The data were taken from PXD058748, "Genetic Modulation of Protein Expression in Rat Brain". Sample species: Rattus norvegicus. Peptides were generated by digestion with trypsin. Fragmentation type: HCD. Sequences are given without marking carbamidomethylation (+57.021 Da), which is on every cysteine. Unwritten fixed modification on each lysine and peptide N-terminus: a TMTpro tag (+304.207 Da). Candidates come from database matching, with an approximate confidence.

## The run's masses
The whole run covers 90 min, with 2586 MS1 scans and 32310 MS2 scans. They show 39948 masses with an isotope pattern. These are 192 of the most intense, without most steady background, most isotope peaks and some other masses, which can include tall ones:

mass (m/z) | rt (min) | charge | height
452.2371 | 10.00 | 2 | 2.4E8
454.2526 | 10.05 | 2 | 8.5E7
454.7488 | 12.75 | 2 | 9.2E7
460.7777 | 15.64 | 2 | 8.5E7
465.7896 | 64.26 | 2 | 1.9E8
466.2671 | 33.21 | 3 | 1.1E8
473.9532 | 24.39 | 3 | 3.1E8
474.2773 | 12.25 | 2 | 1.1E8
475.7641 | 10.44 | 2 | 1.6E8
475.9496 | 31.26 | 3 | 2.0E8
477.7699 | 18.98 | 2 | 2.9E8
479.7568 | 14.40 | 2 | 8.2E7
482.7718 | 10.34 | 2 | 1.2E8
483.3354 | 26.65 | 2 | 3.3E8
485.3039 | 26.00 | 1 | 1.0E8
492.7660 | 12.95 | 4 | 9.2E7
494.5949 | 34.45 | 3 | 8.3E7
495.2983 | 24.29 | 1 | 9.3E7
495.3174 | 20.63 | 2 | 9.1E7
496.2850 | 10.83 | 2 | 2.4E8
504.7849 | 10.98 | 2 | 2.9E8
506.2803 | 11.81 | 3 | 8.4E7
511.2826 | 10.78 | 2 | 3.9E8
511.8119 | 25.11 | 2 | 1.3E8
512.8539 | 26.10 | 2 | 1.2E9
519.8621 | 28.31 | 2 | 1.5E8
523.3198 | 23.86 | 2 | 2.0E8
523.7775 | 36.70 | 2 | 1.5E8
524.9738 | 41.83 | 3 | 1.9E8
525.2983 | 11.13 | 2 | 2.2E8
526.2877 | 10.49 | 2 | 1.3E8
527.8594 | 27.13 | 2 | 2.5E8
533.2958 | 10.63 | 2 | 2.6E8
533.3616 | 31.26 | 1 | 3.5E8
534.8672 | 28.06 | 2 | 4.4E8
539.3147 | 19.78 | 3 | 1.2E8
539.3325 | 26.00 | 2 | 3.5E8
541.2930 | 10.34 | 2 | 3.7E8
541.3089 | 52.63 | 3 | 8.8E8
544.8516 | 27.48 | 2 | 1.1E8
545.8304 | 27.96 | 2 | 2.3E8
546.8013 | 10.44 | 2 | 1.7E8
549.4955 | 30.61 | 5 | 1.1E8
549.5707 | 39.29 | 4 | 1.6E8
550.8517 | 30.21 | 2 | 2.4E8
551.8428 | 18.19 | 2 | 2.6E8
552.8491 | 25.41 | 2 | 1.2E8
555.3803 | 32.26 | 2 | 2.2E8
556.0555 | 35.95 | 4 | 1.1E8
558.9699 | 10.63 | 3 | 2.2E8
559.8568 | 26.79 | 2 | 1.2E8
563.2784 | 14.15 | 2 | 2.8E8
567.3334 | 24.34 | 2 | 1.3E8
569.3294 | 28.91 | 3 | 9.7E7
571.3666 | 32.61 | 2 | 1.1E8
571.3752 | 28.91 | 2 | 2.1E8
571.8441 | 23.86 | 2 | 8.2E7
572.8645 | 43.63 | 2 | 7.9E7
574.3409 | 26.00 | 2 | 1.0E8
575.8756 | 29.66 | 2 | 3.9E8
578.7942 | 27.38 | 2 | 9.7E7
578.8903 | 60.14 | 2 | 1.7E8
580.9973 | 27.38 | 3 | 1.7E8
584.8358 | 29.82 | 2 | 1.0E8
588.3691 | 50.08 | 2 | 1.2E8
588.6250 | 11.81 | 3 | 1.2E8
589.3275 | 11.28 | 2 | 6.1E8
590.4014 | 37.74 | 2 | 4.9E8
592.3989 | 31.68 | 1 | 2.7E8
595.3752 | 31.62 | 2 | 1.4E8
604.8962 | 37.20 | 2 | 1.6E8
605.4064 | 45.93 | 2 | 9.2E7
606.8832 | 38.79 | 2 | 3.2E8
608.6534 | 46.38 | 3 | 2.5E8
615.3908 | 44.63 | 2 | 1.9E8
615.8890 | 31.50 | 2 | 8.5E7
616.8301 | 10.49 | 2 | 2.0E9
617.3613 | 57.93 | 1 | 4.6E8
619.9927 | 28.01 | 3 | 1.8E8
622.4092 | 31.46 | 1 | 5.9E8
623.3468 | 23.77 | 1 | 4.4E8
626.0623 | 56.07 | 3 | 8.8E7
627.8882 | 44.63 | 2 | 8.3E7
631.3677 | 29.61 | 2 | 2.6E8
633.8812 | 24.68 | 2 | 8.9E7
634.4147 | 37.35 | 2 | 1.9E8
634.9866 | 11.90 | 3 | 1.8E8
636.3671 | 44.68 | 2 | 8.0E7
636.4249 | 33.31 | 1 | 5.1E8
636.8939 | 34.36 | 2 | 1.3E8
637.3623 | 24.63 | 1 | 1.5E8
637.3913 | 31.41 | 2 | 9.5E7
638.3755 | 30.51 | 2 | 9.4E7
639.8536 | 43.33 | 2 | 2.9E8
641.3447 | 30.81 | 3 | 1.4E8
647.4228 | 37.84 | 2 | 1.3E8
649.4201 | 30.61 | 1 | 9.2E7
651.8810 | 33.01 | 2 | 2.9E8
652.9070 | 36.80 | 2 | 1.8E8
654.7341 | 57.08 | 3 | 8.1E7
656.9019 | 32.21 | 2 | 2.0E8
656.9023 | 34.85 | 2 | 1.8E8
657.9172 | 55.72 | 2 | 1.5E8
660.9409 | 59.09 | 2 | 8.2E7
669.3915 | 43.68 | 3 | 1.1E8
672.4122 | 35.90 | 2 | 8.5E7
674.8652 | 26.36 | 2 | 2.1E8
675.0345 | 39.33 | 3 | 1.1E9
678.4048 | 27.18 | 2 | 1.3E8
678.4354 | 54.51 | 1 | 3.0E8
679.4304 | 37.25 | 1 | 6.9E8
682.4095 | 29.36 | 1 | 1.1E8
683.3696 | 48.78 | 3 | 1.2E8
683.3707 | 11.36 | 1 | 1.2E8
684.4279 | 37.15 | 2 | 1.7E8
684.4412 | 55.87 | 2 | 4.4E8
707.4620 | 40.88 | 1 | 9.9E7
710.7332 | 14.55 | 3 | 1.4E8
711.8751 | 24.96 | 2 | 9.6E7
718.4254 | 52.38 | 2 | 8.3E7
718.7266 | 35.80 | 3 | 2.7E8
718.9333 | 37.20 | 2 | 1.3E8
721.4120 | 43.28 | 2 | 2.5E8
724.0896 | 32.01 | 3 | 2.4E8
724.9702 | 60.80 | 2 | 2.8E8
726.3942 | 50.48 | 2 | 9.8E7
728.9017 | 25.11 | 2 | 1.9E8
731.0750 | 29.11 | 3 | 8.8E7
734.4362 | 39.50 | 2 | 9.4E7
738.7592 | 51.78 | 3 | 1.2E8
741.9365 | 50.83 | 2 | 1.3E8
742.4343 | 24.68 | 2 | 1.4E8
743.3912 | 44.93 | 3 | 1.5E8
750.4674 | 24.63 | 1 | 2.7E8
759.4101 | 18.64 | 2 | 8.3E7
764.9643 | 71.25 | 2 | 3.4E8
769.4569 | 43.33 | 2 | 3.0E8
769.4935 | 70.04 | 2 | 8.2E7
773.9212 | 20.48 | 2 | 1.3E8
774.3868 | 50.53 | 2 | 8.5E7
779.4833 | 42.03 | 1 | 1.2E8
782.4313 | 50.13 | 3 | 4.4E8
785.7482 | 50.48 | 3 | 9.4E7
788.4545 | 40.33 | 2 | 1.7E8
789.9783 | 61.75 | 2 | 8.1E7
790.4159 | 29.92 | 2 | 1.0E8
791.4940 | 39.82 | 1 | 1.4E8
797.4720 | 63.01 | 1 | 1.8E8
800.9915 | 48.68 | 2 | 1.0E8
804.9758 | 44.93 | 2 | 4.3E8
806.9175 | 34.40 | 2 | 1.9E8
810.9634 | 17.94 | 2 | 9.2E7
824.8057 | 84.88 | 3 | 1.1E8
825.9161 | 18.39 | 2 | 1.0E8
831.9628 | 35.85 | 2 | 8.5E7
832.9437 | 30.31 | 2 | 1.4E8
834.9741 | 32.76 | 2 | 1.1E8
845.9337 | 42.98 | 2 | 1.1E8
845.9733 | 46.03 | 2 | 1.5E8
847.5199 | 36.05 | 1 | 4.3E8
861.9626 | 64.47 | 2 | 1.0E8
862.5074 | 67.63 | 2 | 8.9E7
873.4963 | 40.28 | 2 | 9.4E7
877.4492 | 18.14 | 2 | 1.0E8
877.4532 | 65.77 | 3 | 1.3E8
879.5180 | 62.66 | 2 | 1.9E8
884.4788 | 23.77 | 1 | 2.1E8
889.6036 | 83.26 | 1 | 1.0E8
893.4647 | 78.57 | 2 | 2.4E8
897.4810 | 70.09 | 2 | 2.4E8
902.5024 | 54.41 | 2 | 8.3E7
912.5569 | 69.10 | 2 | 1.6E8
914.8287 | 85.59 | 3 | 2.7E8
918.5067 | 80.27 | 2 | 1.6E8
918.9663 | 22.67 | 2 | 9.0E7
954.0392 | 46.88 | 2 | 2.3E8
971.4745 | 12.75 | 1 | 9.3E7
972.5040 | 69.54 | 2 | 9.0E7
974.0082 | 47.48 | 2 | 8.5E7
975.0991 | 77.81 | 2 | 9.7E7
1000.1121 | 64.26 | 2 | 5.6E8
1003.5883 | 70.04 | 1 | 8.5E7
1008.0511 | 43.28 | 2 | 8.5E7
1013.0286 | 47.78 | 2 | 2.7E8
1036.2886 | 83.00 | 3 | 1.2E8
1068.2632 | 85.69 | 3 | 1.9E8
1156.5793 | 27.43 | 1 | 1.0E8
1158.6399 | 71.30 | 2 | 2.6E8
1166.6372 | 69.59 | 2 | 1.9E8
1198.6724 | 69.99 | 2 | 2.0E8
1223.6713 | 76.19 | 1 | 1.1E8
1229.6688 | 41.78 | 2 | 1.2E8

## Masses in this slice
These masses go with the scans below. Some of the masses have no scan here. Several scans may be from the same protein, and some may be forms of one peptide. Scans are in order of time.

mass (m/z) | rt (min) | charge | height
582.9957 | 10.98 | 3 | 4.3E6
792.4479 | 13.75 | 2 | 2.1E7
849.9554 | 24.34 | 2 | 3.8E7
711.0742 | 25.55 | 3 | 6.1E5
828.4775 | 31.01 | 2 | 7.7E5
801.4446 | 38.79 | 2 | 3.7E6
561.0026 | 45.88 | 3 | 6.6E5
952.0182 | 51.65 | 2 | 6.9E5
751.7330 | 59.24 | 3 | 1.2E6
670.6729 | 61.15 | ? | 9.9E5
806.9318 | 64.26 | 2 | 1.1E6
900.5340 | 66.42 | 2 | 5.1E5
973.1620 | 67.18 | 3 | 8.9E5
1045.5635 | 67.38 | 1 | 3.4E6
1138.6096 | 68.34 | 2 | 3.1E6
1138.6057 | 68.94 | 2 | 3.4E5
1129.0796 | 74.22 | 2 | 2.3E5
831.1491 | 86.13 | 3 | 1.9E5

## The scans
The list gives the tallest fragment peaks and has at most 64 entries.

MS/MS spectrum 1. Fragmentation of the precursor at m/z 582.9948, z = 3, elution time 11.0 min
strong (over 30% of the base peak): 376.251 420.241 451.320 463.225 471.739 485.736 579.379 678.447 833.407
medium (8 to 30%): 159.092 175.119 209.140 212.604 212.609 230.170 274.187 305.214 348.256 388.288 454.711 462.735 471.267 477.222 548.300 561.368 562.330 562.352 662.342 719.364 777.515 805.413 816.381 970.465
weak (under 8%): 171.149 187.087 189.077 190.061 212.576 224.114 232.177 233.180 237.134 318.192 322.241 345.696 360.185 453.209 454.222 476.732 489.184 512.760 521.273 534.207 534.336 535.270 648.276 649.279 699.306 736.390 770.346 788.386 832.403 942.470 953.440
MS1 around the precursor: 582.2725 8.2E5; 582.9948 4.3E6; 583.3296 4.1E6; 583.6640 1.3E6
Putative peptide: DQNGNHVVQK (confident)
Peak annotations:
209.140,internal-HV-CO
237.134,internal-HV
305.214,tag ion
420.241,b1
451.320,y1
476.732,b6-H2O++
477.222,b6-NH3++
485.736,b6++
535.270,b7++
548.300,b2
561.368,y2-H2O
562.352,y2-NH3
579.379,y2
662.342,b3
678.447,y3
719.364,b4
777.515,y4
805.413,a5
816.381,b5-NH3
833.407,b5
942.470,a6
953.440,b6-NH3
970.465,b6

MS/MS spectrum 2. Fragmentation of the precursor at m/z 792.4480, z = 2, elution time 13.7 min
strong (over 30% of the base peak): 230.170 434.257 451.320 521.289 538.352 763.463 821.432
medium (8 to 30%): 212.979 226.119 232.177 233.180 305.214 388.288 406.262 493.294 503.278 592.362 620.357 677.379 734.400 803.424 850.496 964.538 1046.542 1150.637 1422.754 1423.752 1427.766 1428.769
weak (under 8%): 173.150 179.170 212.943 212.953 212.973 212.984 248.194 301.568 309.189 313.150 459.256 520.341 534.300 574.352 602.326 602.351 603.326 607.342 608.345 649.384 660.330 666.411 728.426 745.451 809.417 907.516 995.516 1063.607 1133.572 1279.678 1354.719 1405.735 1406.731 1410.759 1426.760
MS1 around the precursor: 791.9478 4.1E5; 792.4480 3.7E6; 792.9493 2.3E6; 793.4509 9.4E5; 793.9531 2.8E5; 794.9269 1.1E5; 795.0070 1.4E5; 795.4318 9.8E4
Putative peptide: ESVGGSPQSK (confident)
Peak annotations:
226.119,internal-PQ
305.214,tag ion
313.150,internal-SPQ
406.262,a1
434.257,b1
451.320,y1
493.294,a2
503.278,b2-H2O
520.341,y2-H2O
521.289,b2
538.352,y2
592.362,a3
602.351,b3-H2O
620.357,b3
649.384,y3-NH3
666.411,y3
677.379,b4
734.400,b5
745.451,y4-H2O
763.463,y4
803.424,b6-H2O
821.432,b6
850.496,y5
907.516,y6
964.538,y7
1046.542,b8
1063.607,y8
1133.572,b9
1150.637,y9

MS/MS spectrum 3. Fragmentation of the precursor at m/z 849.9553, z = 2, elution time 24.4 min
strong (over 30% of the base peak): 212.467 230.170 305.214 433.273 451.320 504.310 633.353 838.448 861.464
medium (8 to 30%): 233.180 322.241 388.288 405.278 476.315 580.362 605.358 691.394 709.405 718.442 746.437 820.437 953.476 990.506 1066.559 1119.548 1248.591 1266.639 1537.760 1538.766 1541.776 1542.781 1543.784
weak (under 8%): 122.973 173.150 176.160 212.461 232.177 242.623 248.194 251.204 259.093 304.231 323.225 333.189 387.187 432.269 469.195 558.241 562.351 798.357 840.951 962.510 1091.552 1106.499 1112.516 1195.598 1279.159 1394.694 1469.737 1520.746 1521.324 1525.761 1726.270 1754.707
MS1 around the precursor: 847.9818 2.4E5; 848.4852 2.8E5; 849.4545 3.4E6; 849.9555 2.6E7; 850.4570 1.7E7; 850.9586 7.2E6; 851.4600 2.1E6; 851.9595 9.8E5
Putative peptide: QAELDEEEK (confident)
Peak annotations:
259.093,internal-EE
305.214,tag ion
405.278,a1
433.273,b1
451.320,y1
476.315,a2
504.310,b2
562.351,y2-H2O
580.362,y2
605.358,a3
633.353,b3
691.394,y3-H2O
709.405,y3
718.442,a4
746.437,b4
820.437,y4-H2O
838.448,y4
840.951,precursor-H2O++
861.464,b5
953.476,y5
962.510,a6
990.506,b6
1066.559,y6
1091.552,a7
1119.548,b7
1195.598,y7
1248.591,b8
1266.639,y8

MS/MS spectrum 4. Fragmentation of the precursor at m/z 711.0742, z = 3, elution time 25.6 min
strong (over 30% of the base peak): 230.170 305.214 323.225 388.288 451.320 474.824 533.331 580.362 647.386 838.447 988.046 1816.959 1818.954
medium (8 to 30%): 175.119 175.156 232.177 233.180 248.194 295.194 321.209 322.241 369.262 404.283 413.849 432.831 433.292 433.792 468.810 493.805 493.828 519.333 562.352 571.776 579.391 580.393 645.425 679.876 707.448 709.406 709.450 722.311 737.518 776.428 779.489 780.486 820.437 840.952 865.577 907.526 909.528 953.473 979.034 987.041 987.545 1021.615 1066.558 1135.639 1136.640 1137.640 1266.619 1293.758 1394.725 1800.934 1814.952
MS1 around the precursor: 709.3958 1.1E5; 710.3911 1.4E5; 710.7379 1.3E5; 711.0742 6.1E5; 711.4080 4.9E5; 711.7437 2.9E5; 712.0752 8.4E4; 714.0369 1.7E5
Relative to scan 3, the neutral mass is about 432.30 Da heavier. The peaks in common include scan 3's y1, y2, y3, y4, y5 and y6. Shifted by that mass: scan 3's b1 to 865.577 (b2 here), b5 to 1293.758 (b6 here).
Putative peptide: KQAELDEEEK (confident)
Peak annotations:
305.214,tag ion
369.262,b1++
433.292,b2++
451.320,y1
468.810,b3++
533.331,b4++
562.352,y2-H2O
580.362,y2
647.386,b6++
709.406,y3
737.518,b1
776.428,b8++
820.437,y4-H2O
838.447,y4
840.952,b9++
865.577,b2
953.473,y5
1066.558,y6
1293.758,b6

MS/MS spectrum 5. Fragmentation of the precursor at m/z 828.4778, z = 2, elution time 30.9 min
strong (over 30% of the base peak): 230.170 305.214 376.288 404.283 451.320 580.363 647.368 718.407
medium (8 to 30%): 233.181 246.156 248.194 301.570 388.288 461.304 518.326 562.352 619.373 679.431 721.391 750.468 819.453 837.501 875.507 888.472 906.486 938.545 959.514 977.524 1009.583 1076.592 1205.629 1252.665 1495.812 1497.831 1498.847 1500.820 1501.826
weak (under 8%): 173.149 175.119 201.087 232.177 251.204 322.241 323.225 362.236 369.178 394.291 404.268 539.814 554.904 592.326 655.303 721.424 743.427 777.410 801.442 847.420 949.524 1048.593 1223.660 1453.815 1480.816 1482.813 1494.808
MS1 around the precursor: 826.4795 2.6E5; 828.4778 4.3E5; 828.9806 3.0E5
Putative peptide: VGGEATSAVEK (confident)
Peak annotations:
201.087,internal-EA
305.214,tag ion
376.288,a1
404.283,b1
451.320,y1
461.304,b2
518.326,b3
562.352,y2-H2O
580.363,y2
619.373,a4
647.368,b4
679.431,y3
718.407,b5
750.468,y4
801.442,b6-H2O
819.453,b6
837.501,y5
888.472,b7-H2O
906.486,b7
938.545,y6
949.524,a8
959.514,b8-H2O
977.524,b8
1009.583,y7
1048.593,a9
1076.592,b9
1205.629,b10
1252.665,y10

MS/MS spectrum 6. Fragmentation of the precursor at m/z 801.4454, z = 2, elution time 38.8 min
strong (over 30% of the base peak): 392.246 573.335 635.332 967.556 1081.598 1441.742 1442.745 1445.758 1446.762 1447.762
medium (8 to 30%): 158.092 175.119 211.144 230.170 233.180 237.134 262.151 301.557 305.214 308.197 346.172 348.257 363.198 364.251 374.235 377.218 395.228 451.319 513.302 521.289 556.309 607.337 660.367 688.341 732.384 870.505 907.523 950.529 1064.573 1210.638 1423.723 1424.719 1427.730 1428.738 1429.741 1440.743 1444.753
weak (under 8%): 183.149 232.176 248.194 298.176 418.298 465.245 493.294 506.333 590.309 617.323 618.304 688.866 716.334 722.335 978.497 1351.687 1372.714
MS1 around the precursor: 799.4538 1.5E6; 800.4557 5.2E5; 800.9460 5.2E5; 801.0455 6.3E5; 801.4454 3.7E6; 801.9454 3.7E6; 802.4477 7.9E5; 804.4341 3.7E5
Putative peptide: SENPPLSPLTSR (confident)
Peak annotations:
158.092,y1-NH3
175.119,y1
183.149,internal-PL-CO
211.144,internal-PL
262.151,y2
298.176,internal-PLS
305.214,tag ion
308.197,internal-PPL
346.172,y3-NH3
363.198,y3
364.251,a1
392.246,b1
395.228,internal-PPLS
493.294,a2
521.289,b2
556.309,y5-NH3
573.335,y5
607.337,a3
617.323,b3-H2O
618.304,b3-NH3
635.332,b3
660.367,y6
732.384,b4
870.505,y8
950.529,y9-NH3
967.556,y9
1064.573,y10-NH3
1081.598,y10
1210.638,y11

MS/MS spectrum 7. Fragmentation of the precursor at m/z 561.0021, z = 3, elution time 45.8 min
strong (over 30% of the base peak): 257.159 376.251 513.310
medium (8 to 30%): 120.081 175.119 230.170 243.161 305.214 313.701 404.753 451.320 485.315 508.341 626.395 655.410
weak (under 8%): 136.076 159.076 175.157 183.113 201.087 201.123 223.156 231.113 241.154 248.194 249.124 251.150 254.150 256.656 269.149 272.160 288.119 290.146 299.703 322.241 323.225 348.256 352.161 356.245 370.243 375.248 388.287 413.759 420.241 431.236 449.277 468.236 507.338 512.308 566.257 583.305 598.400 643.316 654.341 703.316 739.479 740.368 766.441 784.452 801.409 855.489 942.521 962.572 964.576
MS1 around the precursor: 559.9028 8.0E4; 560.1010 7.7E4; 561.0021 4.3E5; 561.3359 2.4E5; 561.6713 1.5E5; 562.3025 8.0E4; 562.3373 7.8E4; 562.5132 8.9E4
Putative peptide: AHILSAEFGK (confident)
Peak annotations:
120.081,imm. F
159.076,internal-SA
183.113,internal-LS-H2O
201.087,internal-AE
201.123,internal-LS
223.156,internal-HI-CO
251.150,internal-HI
254.150,internal-LSA-H2O
257.159,b2++
272.160,internal-LSA
288.119,internal-SAE
305.214,tag ion
313.701,b3++
348.256,a1
370.243,b4++
376.251,b1
404.753,b5-H2O++
413.759,b5++
449.277,b6++
451.320,y1
485.315,a2
508.341,y2
513.310,b2
598.400,a3
626.395,b3
655.410,y3
739.479,b4
766.441,y4-H2O
784.452,y4
855.489,y5
942.521,y6

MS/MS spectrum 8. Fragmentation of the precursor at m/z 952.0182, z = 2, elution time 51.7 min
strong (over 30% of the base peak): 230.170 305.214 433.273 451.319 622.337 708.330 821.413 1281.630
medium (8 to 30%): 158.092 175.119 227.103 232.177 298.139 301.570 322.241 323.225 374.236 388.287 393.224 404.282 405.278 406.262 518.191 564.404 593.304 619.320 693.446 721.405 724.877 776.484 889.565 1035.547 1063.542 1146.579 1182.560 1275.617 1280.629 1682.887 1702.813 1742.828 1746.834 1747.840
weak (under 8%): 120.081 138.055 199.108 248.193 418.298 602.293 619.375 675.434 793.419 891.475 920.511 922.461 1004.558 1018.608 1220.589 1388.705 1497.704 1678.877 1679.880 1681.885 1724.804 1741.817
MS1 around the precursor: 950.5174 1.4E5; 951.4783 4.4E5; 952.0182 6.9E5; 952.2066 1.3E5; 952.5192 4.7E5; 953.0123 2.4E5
Putative peptide: QCDLEIM(ox)EIK (probable)
Peak annotations:
305.214,tag ion
405.278,a1
433.273,b1
451.319,y1
518.191,internal-CDLE
564.404,y2
593.304,b2
675.434,y3-H2O
693.446,y3
708.330,b3
776.484,y4-CH4SO
793.419,a4
821.413,b4
889.565,y5-CH4SO
1018.608,y6-CH4SO
1035.547,a6
1063.542,b6
1146.579,b7-CH4SO
1275.617,b8-CH4SO
1388.705,b9-CH4SO
Probable second peptide in the scan: TTDVTSLCTPEAFR/2 at m/z 951.48, with y1 175.119, y3 393.224, y5 619.320, b3 622.337, b4 721.405, y11 1280.629

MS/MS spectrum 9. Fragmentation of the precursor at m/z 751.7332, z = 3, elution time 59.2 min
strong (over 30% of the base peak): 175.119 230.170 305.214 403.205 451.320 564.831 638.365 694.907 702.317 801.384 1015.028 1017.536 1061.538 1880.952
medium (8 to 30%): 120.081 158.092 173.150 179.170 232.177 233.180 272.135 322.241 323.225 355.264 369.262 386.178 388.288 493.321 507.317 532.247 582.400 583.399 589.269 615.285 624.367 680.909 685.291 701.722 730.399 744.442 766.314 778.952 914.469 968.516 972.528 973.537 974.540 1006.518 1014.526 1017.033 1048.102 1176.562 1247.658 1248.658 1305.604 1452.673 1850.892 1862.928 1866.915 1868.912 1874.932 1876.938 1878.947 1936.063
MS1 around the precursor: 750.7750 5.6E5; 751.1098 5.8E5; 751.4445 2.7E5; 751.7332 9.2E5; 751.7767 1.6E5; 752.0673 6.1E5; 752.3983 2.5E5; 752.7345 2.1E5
Putative peptide: KFEDFLVSM(ox)ENNR (confident)
Peak annotations:
120.081,imm. F
158.092,y1-NH3
175.119,y1
272.135,y2-NH3
305.214,tag ion
369.262,b1++
386.178,y3-NH3
403.205,y3
507.317,b3++
532.247,y4
564.831,b4++
615.285,y5-CH4SO
638.365,b5++
694.907,b6++
702.317,y6-CH4SO
730.399,precursor-CH4SO+++
744.442,b7++
766.314,y6
778.952,b8-H2O++
801.384,y7-CH4SO
914.469,y8-CH4SO
1061.538,y9-CH4SO
1176.562,y10-CH4SO
1305.604,y11-CH4SO
1452.673,y12-CH4SO

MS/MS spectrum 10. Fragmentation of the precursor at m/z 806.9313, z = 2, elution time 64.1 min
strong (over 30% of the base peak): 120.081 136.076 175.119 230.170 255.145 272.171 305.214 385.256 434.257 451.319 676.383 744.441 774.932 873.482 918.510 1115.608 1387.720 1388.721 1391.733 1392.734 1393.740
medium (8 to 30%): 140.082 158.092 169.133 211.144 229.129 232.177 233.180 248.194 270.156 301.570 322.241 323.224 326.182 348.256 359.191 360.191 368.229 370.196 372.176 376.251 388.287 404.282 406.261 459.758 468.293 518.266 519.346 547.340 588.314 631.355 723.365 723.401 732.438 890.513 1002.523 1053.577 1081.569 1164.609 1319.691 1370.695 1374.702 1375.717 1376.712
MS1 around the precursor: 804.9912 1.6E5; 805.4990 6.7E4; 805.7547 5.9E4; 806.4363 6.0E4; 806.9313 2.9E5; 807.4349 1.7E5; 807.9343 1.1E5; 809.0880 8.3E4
Putative peptide: ELEEIYM(ox)LPR (confident)
Peak annotations:
136.076,imm. Y
158.092,y1-NH3
175.119,y1
255.145,y2-NH3
272.171,y2
305.214,tag ion
368.229,y3-NH3
372.176,internal-LEE
385.256,y3
406.261,a1
434.257,b1
468.293,y4-CH4SO
519.346,a2
547.340,b2
631.355,y5-CH4SO
676.383,b3
744.441,y6-CH4SO
774.932,precursor-CH4SO++
873.482,y7-CH4SO
890.513,a5
918.510,b5
1002.523,y8-CH4SO
1053.577,a6
1081.569,b6
1115.608,y9-CH4SO
1164.609,b7-CH4SO

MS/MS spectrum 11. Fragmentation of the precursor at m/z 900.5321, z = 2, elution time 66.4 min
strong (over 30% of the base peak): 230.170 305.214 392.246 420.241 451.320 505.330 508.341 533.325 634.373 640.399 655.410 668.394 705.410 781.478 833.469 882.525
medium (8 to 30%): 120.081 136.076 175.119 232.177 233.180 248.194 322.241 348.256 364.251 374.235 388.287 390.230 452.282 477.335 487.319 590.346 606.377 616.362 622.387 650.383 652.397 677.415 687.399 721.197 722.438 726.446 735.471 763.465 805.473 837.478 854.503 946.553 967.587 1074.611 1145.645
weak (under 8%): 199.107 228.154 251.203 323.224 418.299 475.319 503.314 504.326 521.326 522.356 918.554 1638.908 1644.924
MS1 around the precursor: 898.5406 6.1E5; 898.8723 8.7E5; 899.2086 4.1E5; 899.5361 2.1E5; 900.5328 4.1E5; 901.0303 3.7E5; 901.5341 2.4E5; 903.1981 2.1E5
Putative peptide: DLTAQIQAFGK (confident)
Peak annotations:
120.081,imm. F
305.214,tag ion
392.246,a1
420.241,b1
451.320,y1
505.330,a2
508.341,y2
533.325,b2
606.377,a3
616.362,b3-H2O
634.373,b3
655.410,y3
677.415,a4
687.399,b4-H2O
705.410,b4
726.446,y4
805.473,a5
833.469,b5
837.478,y5-NH3
854.503,y5
918.554,a6
946.553,b6
967.587,y6
1074.611,b7
1145.645,b8

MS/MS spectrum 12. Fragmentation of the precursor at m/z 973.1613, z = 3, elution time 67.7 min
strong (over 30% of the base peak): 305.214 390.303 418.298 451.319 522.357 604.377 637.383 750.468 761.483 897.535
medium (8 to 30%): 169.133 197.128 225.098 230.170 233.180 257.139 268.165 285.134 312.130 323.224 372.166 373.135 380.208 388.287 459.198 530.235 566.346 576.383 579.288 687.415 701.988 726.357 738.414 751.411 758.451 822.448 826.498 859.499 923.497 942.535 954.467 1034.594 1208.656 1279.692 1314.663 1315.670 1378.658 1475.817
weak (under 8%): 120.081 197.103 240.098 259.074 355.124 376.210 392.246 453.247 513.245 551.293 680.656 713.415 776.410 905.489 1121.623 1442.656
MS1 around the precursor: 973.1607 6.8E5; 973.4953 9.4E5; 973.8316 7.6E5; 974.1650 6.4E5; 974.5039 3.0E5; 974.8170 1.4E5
Putative peptide: LWM(ox)ATM(ox)QEDPVASSHFIDAK (confident)
Peak annotations:
120.081,imm. F
169.133,internal-PV-CO
197.103,internal-SH-CO
197.128,internal-PV
225.098,internal-SH
257.139,internal-HF-CO
268.165,internal-PVA
285.134,internal-HF
305.214,tag ion
312.130,internal-SSH
355.124,internal-QED-H2O
372.166,internal-SHF
373.135,internal-QED
390.303,a1
418.298,b1
451.319,y1
459.198,internal-SSHF
513.245,internal-HFID
522.357,y2
576.383,a2
579.288,internal-PVASSH
604.377,b2
637.383,y3
687.415,b3-CH4SO
738.414,y11++
750.468,y4
751.411,b3
758.451,b4-CH4SO
822.448,b4
859.499,b5-CH4SO
897.535,y5
905.489,b5-H2O
923.497,b5
1034.594,y6
1121.623,y7
1208.656,y8
1279.692,y9
1378.658,b9-CH4SO
1442.656,b9
1475.817,y11

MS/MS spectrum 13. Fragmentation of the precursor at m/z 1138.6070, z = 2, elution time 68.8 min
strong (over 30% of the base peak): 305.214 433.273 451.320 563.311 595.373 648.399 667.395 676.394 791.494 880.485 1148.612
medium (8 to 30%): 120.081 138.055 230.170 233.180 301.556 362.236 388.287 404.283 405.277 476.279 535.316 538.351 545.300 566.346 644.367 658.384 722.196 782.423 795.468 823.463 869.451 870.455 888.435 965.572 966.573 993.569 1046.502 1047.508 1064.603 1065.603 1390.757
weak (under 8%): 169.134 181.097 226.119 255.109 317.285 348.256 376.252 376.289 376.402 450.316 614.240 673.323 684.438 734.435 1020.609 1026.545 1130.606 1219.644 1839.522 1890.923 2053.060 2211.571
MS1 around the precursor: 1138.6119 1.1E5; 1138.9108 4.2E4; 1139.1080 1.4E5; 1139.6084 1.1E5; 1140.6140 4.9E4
Putative peptide: GNSIFGLAPM(ox)VSDTDK (confident)
Peak annotations:
120.081,imm. F
305.214,tag ion
362.236,b1
451.320,y1
476.279,b2
535.316,a3
545.300,b3-H2O
563.311,b3
566.346,y2
648.399,a4
658.384,b4-H2O
667.395,y3
676.394,b4
782.423,y4
795.468,a5
823.463,b5
869.451,y5
880.485,b6
965.572,a7
966.573,a7 iso1
993.569,b7
1064.603,b8
1065.603,b8 iso1
1148.612,y8-CH4SO
1219.644,y9-CH4SO

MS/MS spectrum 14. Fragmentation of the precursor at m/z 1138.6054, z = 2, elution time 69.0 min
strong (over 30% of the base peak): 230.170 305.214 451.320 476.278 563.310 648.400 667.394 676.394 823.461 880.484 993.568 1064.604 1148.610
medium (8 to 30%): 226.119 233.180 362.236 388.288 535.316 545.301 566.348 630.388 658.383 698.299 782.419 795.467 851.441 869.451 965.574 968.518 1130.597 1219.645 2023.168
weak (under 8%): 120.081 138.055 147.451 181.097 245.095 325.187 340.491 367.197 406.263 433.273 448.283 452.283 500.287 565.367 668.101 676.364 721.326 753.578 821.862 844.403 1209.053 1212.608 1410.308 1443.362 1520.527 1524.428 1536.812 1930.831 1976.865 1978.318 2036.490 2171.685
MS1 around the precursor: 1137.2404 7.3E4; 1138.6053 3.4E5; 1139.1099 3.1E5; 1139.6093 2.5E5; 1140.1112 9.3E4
Same precursor as scan 13 and at about the same time. Recurring here: that scan's b6, b7, b8, y1, y2, y3, y4 and y5.
Putative peptide: GNSIFGLAPM(ox)VSDTDK (confident)
Peak annotations:
120.081,imm. F
245.095,internal-PM(ox)
305.214,tag ion
362.236,b1
448.283,a2
451.320,y1
476.278,b2
535.316,a3
545.301,b3-H2O
563.310,b3
566.348,y2
648.400,a4
658.383,b4-H2O
667.394,y3
676.394,b4
782.419,y4
795.467,a5
823.461,b5
851.441,y5-H2O
869.451,y5
880.484,b6
965.574,a7
968.518,y6
993.568,b7
1064.604,b8
1148.610,y8-CH4SO
1212.608,y8
1219.645,y9-CH4SO
1536.812,y12-CH4SO

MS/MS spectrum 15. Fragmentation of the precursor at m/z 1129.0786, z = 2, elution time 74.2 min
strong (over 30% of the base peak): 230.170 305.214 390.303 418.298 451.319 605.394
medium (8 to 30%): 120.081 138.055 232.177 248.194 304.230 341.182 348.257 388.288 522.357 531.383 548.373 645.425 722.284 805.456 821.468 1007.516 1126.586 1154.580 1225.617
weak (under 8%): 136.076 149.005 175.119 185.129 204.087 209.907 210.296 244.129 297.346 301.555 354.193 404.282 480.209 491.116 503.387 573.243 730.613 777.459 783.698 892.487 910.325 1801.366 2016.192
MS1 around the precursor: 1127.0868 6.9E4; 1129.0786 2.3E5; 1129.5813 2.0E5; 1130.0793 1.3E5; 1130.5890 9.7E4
Putative peptide: LLNCSDFAFTDM(ox)AK (confident)
Peak annotations:
120.081,imm. F
305.214,tag ion
390.303,a1
418.298,b1
451.319,y1
503.387,a2
522.357,y2
531.383,b2
605.394,y3-CH4SO
645.425,b3
777.459,a4
805.456,b4
821.468,y5-CH4SO
892.487,b5
1007.516,b6
1126.586,a7
1154.580,b7
1225.617,b8

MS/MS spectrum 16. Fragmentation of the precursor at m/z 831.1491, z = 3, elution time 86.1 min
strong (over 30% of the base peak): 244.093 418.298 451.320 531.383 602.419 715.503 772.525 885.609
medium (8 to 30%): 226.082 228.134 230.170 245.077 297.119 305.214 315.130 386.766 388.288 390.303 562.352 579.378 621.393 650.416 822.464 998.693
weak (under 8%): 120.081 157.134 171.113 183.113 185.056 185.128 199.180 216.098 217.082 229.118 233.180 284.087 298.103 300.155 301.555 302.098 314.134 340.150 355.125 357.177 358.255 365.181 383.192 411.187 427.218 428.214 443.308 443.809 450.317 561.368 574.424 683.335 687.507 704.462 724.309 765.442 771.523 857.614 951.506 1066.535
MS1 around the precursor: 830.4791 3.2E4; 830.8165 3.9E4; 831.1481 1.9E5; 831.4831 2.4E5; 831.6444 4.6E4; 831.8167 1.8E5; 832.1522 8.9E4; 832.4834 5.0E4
Putative peptide: ILAIGLINEALDEGDAQK (confident)
Peak annotations:
157.134,internal-LA-CO
171.113,internal-IG
185.128,internal-LA
216.098,internal-NE-CO
217.082,internal-DE-CO
226.082,internal-NE-H2O
228.134,internal-IN
229.118,internal-LD
244.093,internal-NE
245.077,internal-DE
284.087,internal-DEG-H2O
297.119,internal-NEA-H2O
300.155,internal-ALD
302.098,internal-DEG
305.214,tag ion
315.130,internal-NEA
357.177,internal-INE
390.303,a1
418.298,b1
428.214,internal-INEA
451.320,y1
531.383,b2
561.368,y2-H2O
562.352,y2-NH3
574.424,a3
579.378,y2
602.419,b3
650.416,y3
687.507,a4
715.503,b4
765.442,y4
772.525,b5
822.464,y5
857.614,a6
885.609,b6
951.506,y6
998.693,b7
1066.535,y7

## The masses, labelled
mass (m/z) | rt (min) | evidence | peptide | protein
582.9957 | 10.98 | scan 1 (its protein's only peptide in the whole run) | DQNGNHVVQK | Pum1 (rests on one peptide)
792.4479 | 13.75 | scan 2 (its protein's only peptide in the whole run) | ESVGGSPQSK | Dmtn (rests on one peptide)
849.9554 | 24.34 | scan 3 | QAELDEEEK | Pclo (or a close relative)
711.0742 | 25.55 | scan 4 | KQAELDEEEK | Pclo (or a close relative)
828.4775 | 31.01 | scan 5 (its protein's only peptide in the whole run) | VGGEATSAVEK | Cdkn2aipnl (rests on one peptide)
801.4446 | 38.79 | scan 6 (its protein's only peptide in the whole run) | SENPPLSPLTSR | Gprin3 (rests on one peptide)
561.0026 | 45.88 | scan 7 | AHILSAEFGK | Spectrin beta chain (A6HCB4)
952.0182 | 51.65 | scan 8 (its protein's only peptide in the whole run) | QCDLEIM(ox)EIK | Itsn2 (rests on one peptide)
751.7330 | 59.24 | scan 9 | KFEDFLVSM(ox)ENNR | Spectrin beta chain (A6HCB4)
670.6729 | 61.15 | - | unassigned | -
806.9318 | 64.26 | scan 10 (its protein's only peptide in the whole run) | ELEEIYM(ox)LPR | Chd2 (rests on one peptide)
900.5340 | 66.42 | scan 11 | DLTAQIQAFGK | Golgb1
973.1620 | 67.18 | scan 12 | LWM(ox)ATM(ox)QEDPVASSHFIDAK | Gsto1
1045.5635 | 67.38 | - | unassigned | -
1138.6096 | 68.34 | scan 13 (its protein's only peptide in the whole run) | GNSIFGLAPM(ox)VSDTDK | Alpl (rests on one peptide)
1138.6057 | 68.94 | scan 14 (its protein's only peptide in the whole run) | GNSIFGLAPM(ox)VSDTDK | Alpl (rests on one peptide)
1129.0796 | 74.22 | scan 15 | LLNCSDFAFTDM(ox)AK | Vps33b
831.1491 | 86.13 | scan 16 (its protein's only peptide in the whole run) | ILAIGLINEALDEGDAQK | Iqgap1 (rests on one peptide)

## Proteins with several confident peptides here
- Scans 3 and 4: 2 peptides of Protein piccolo (Pclo, Q9JKS6). These scans cover residues 3729-3738 of its 5085 residues. Each could also come from a close relative.
- Scans 7 and 9: 2 peptides of Spectrin beta chain (LOC314251, A6HCB4). These scans cover residues 549-558 and 1209-1221 of its 2347 residues.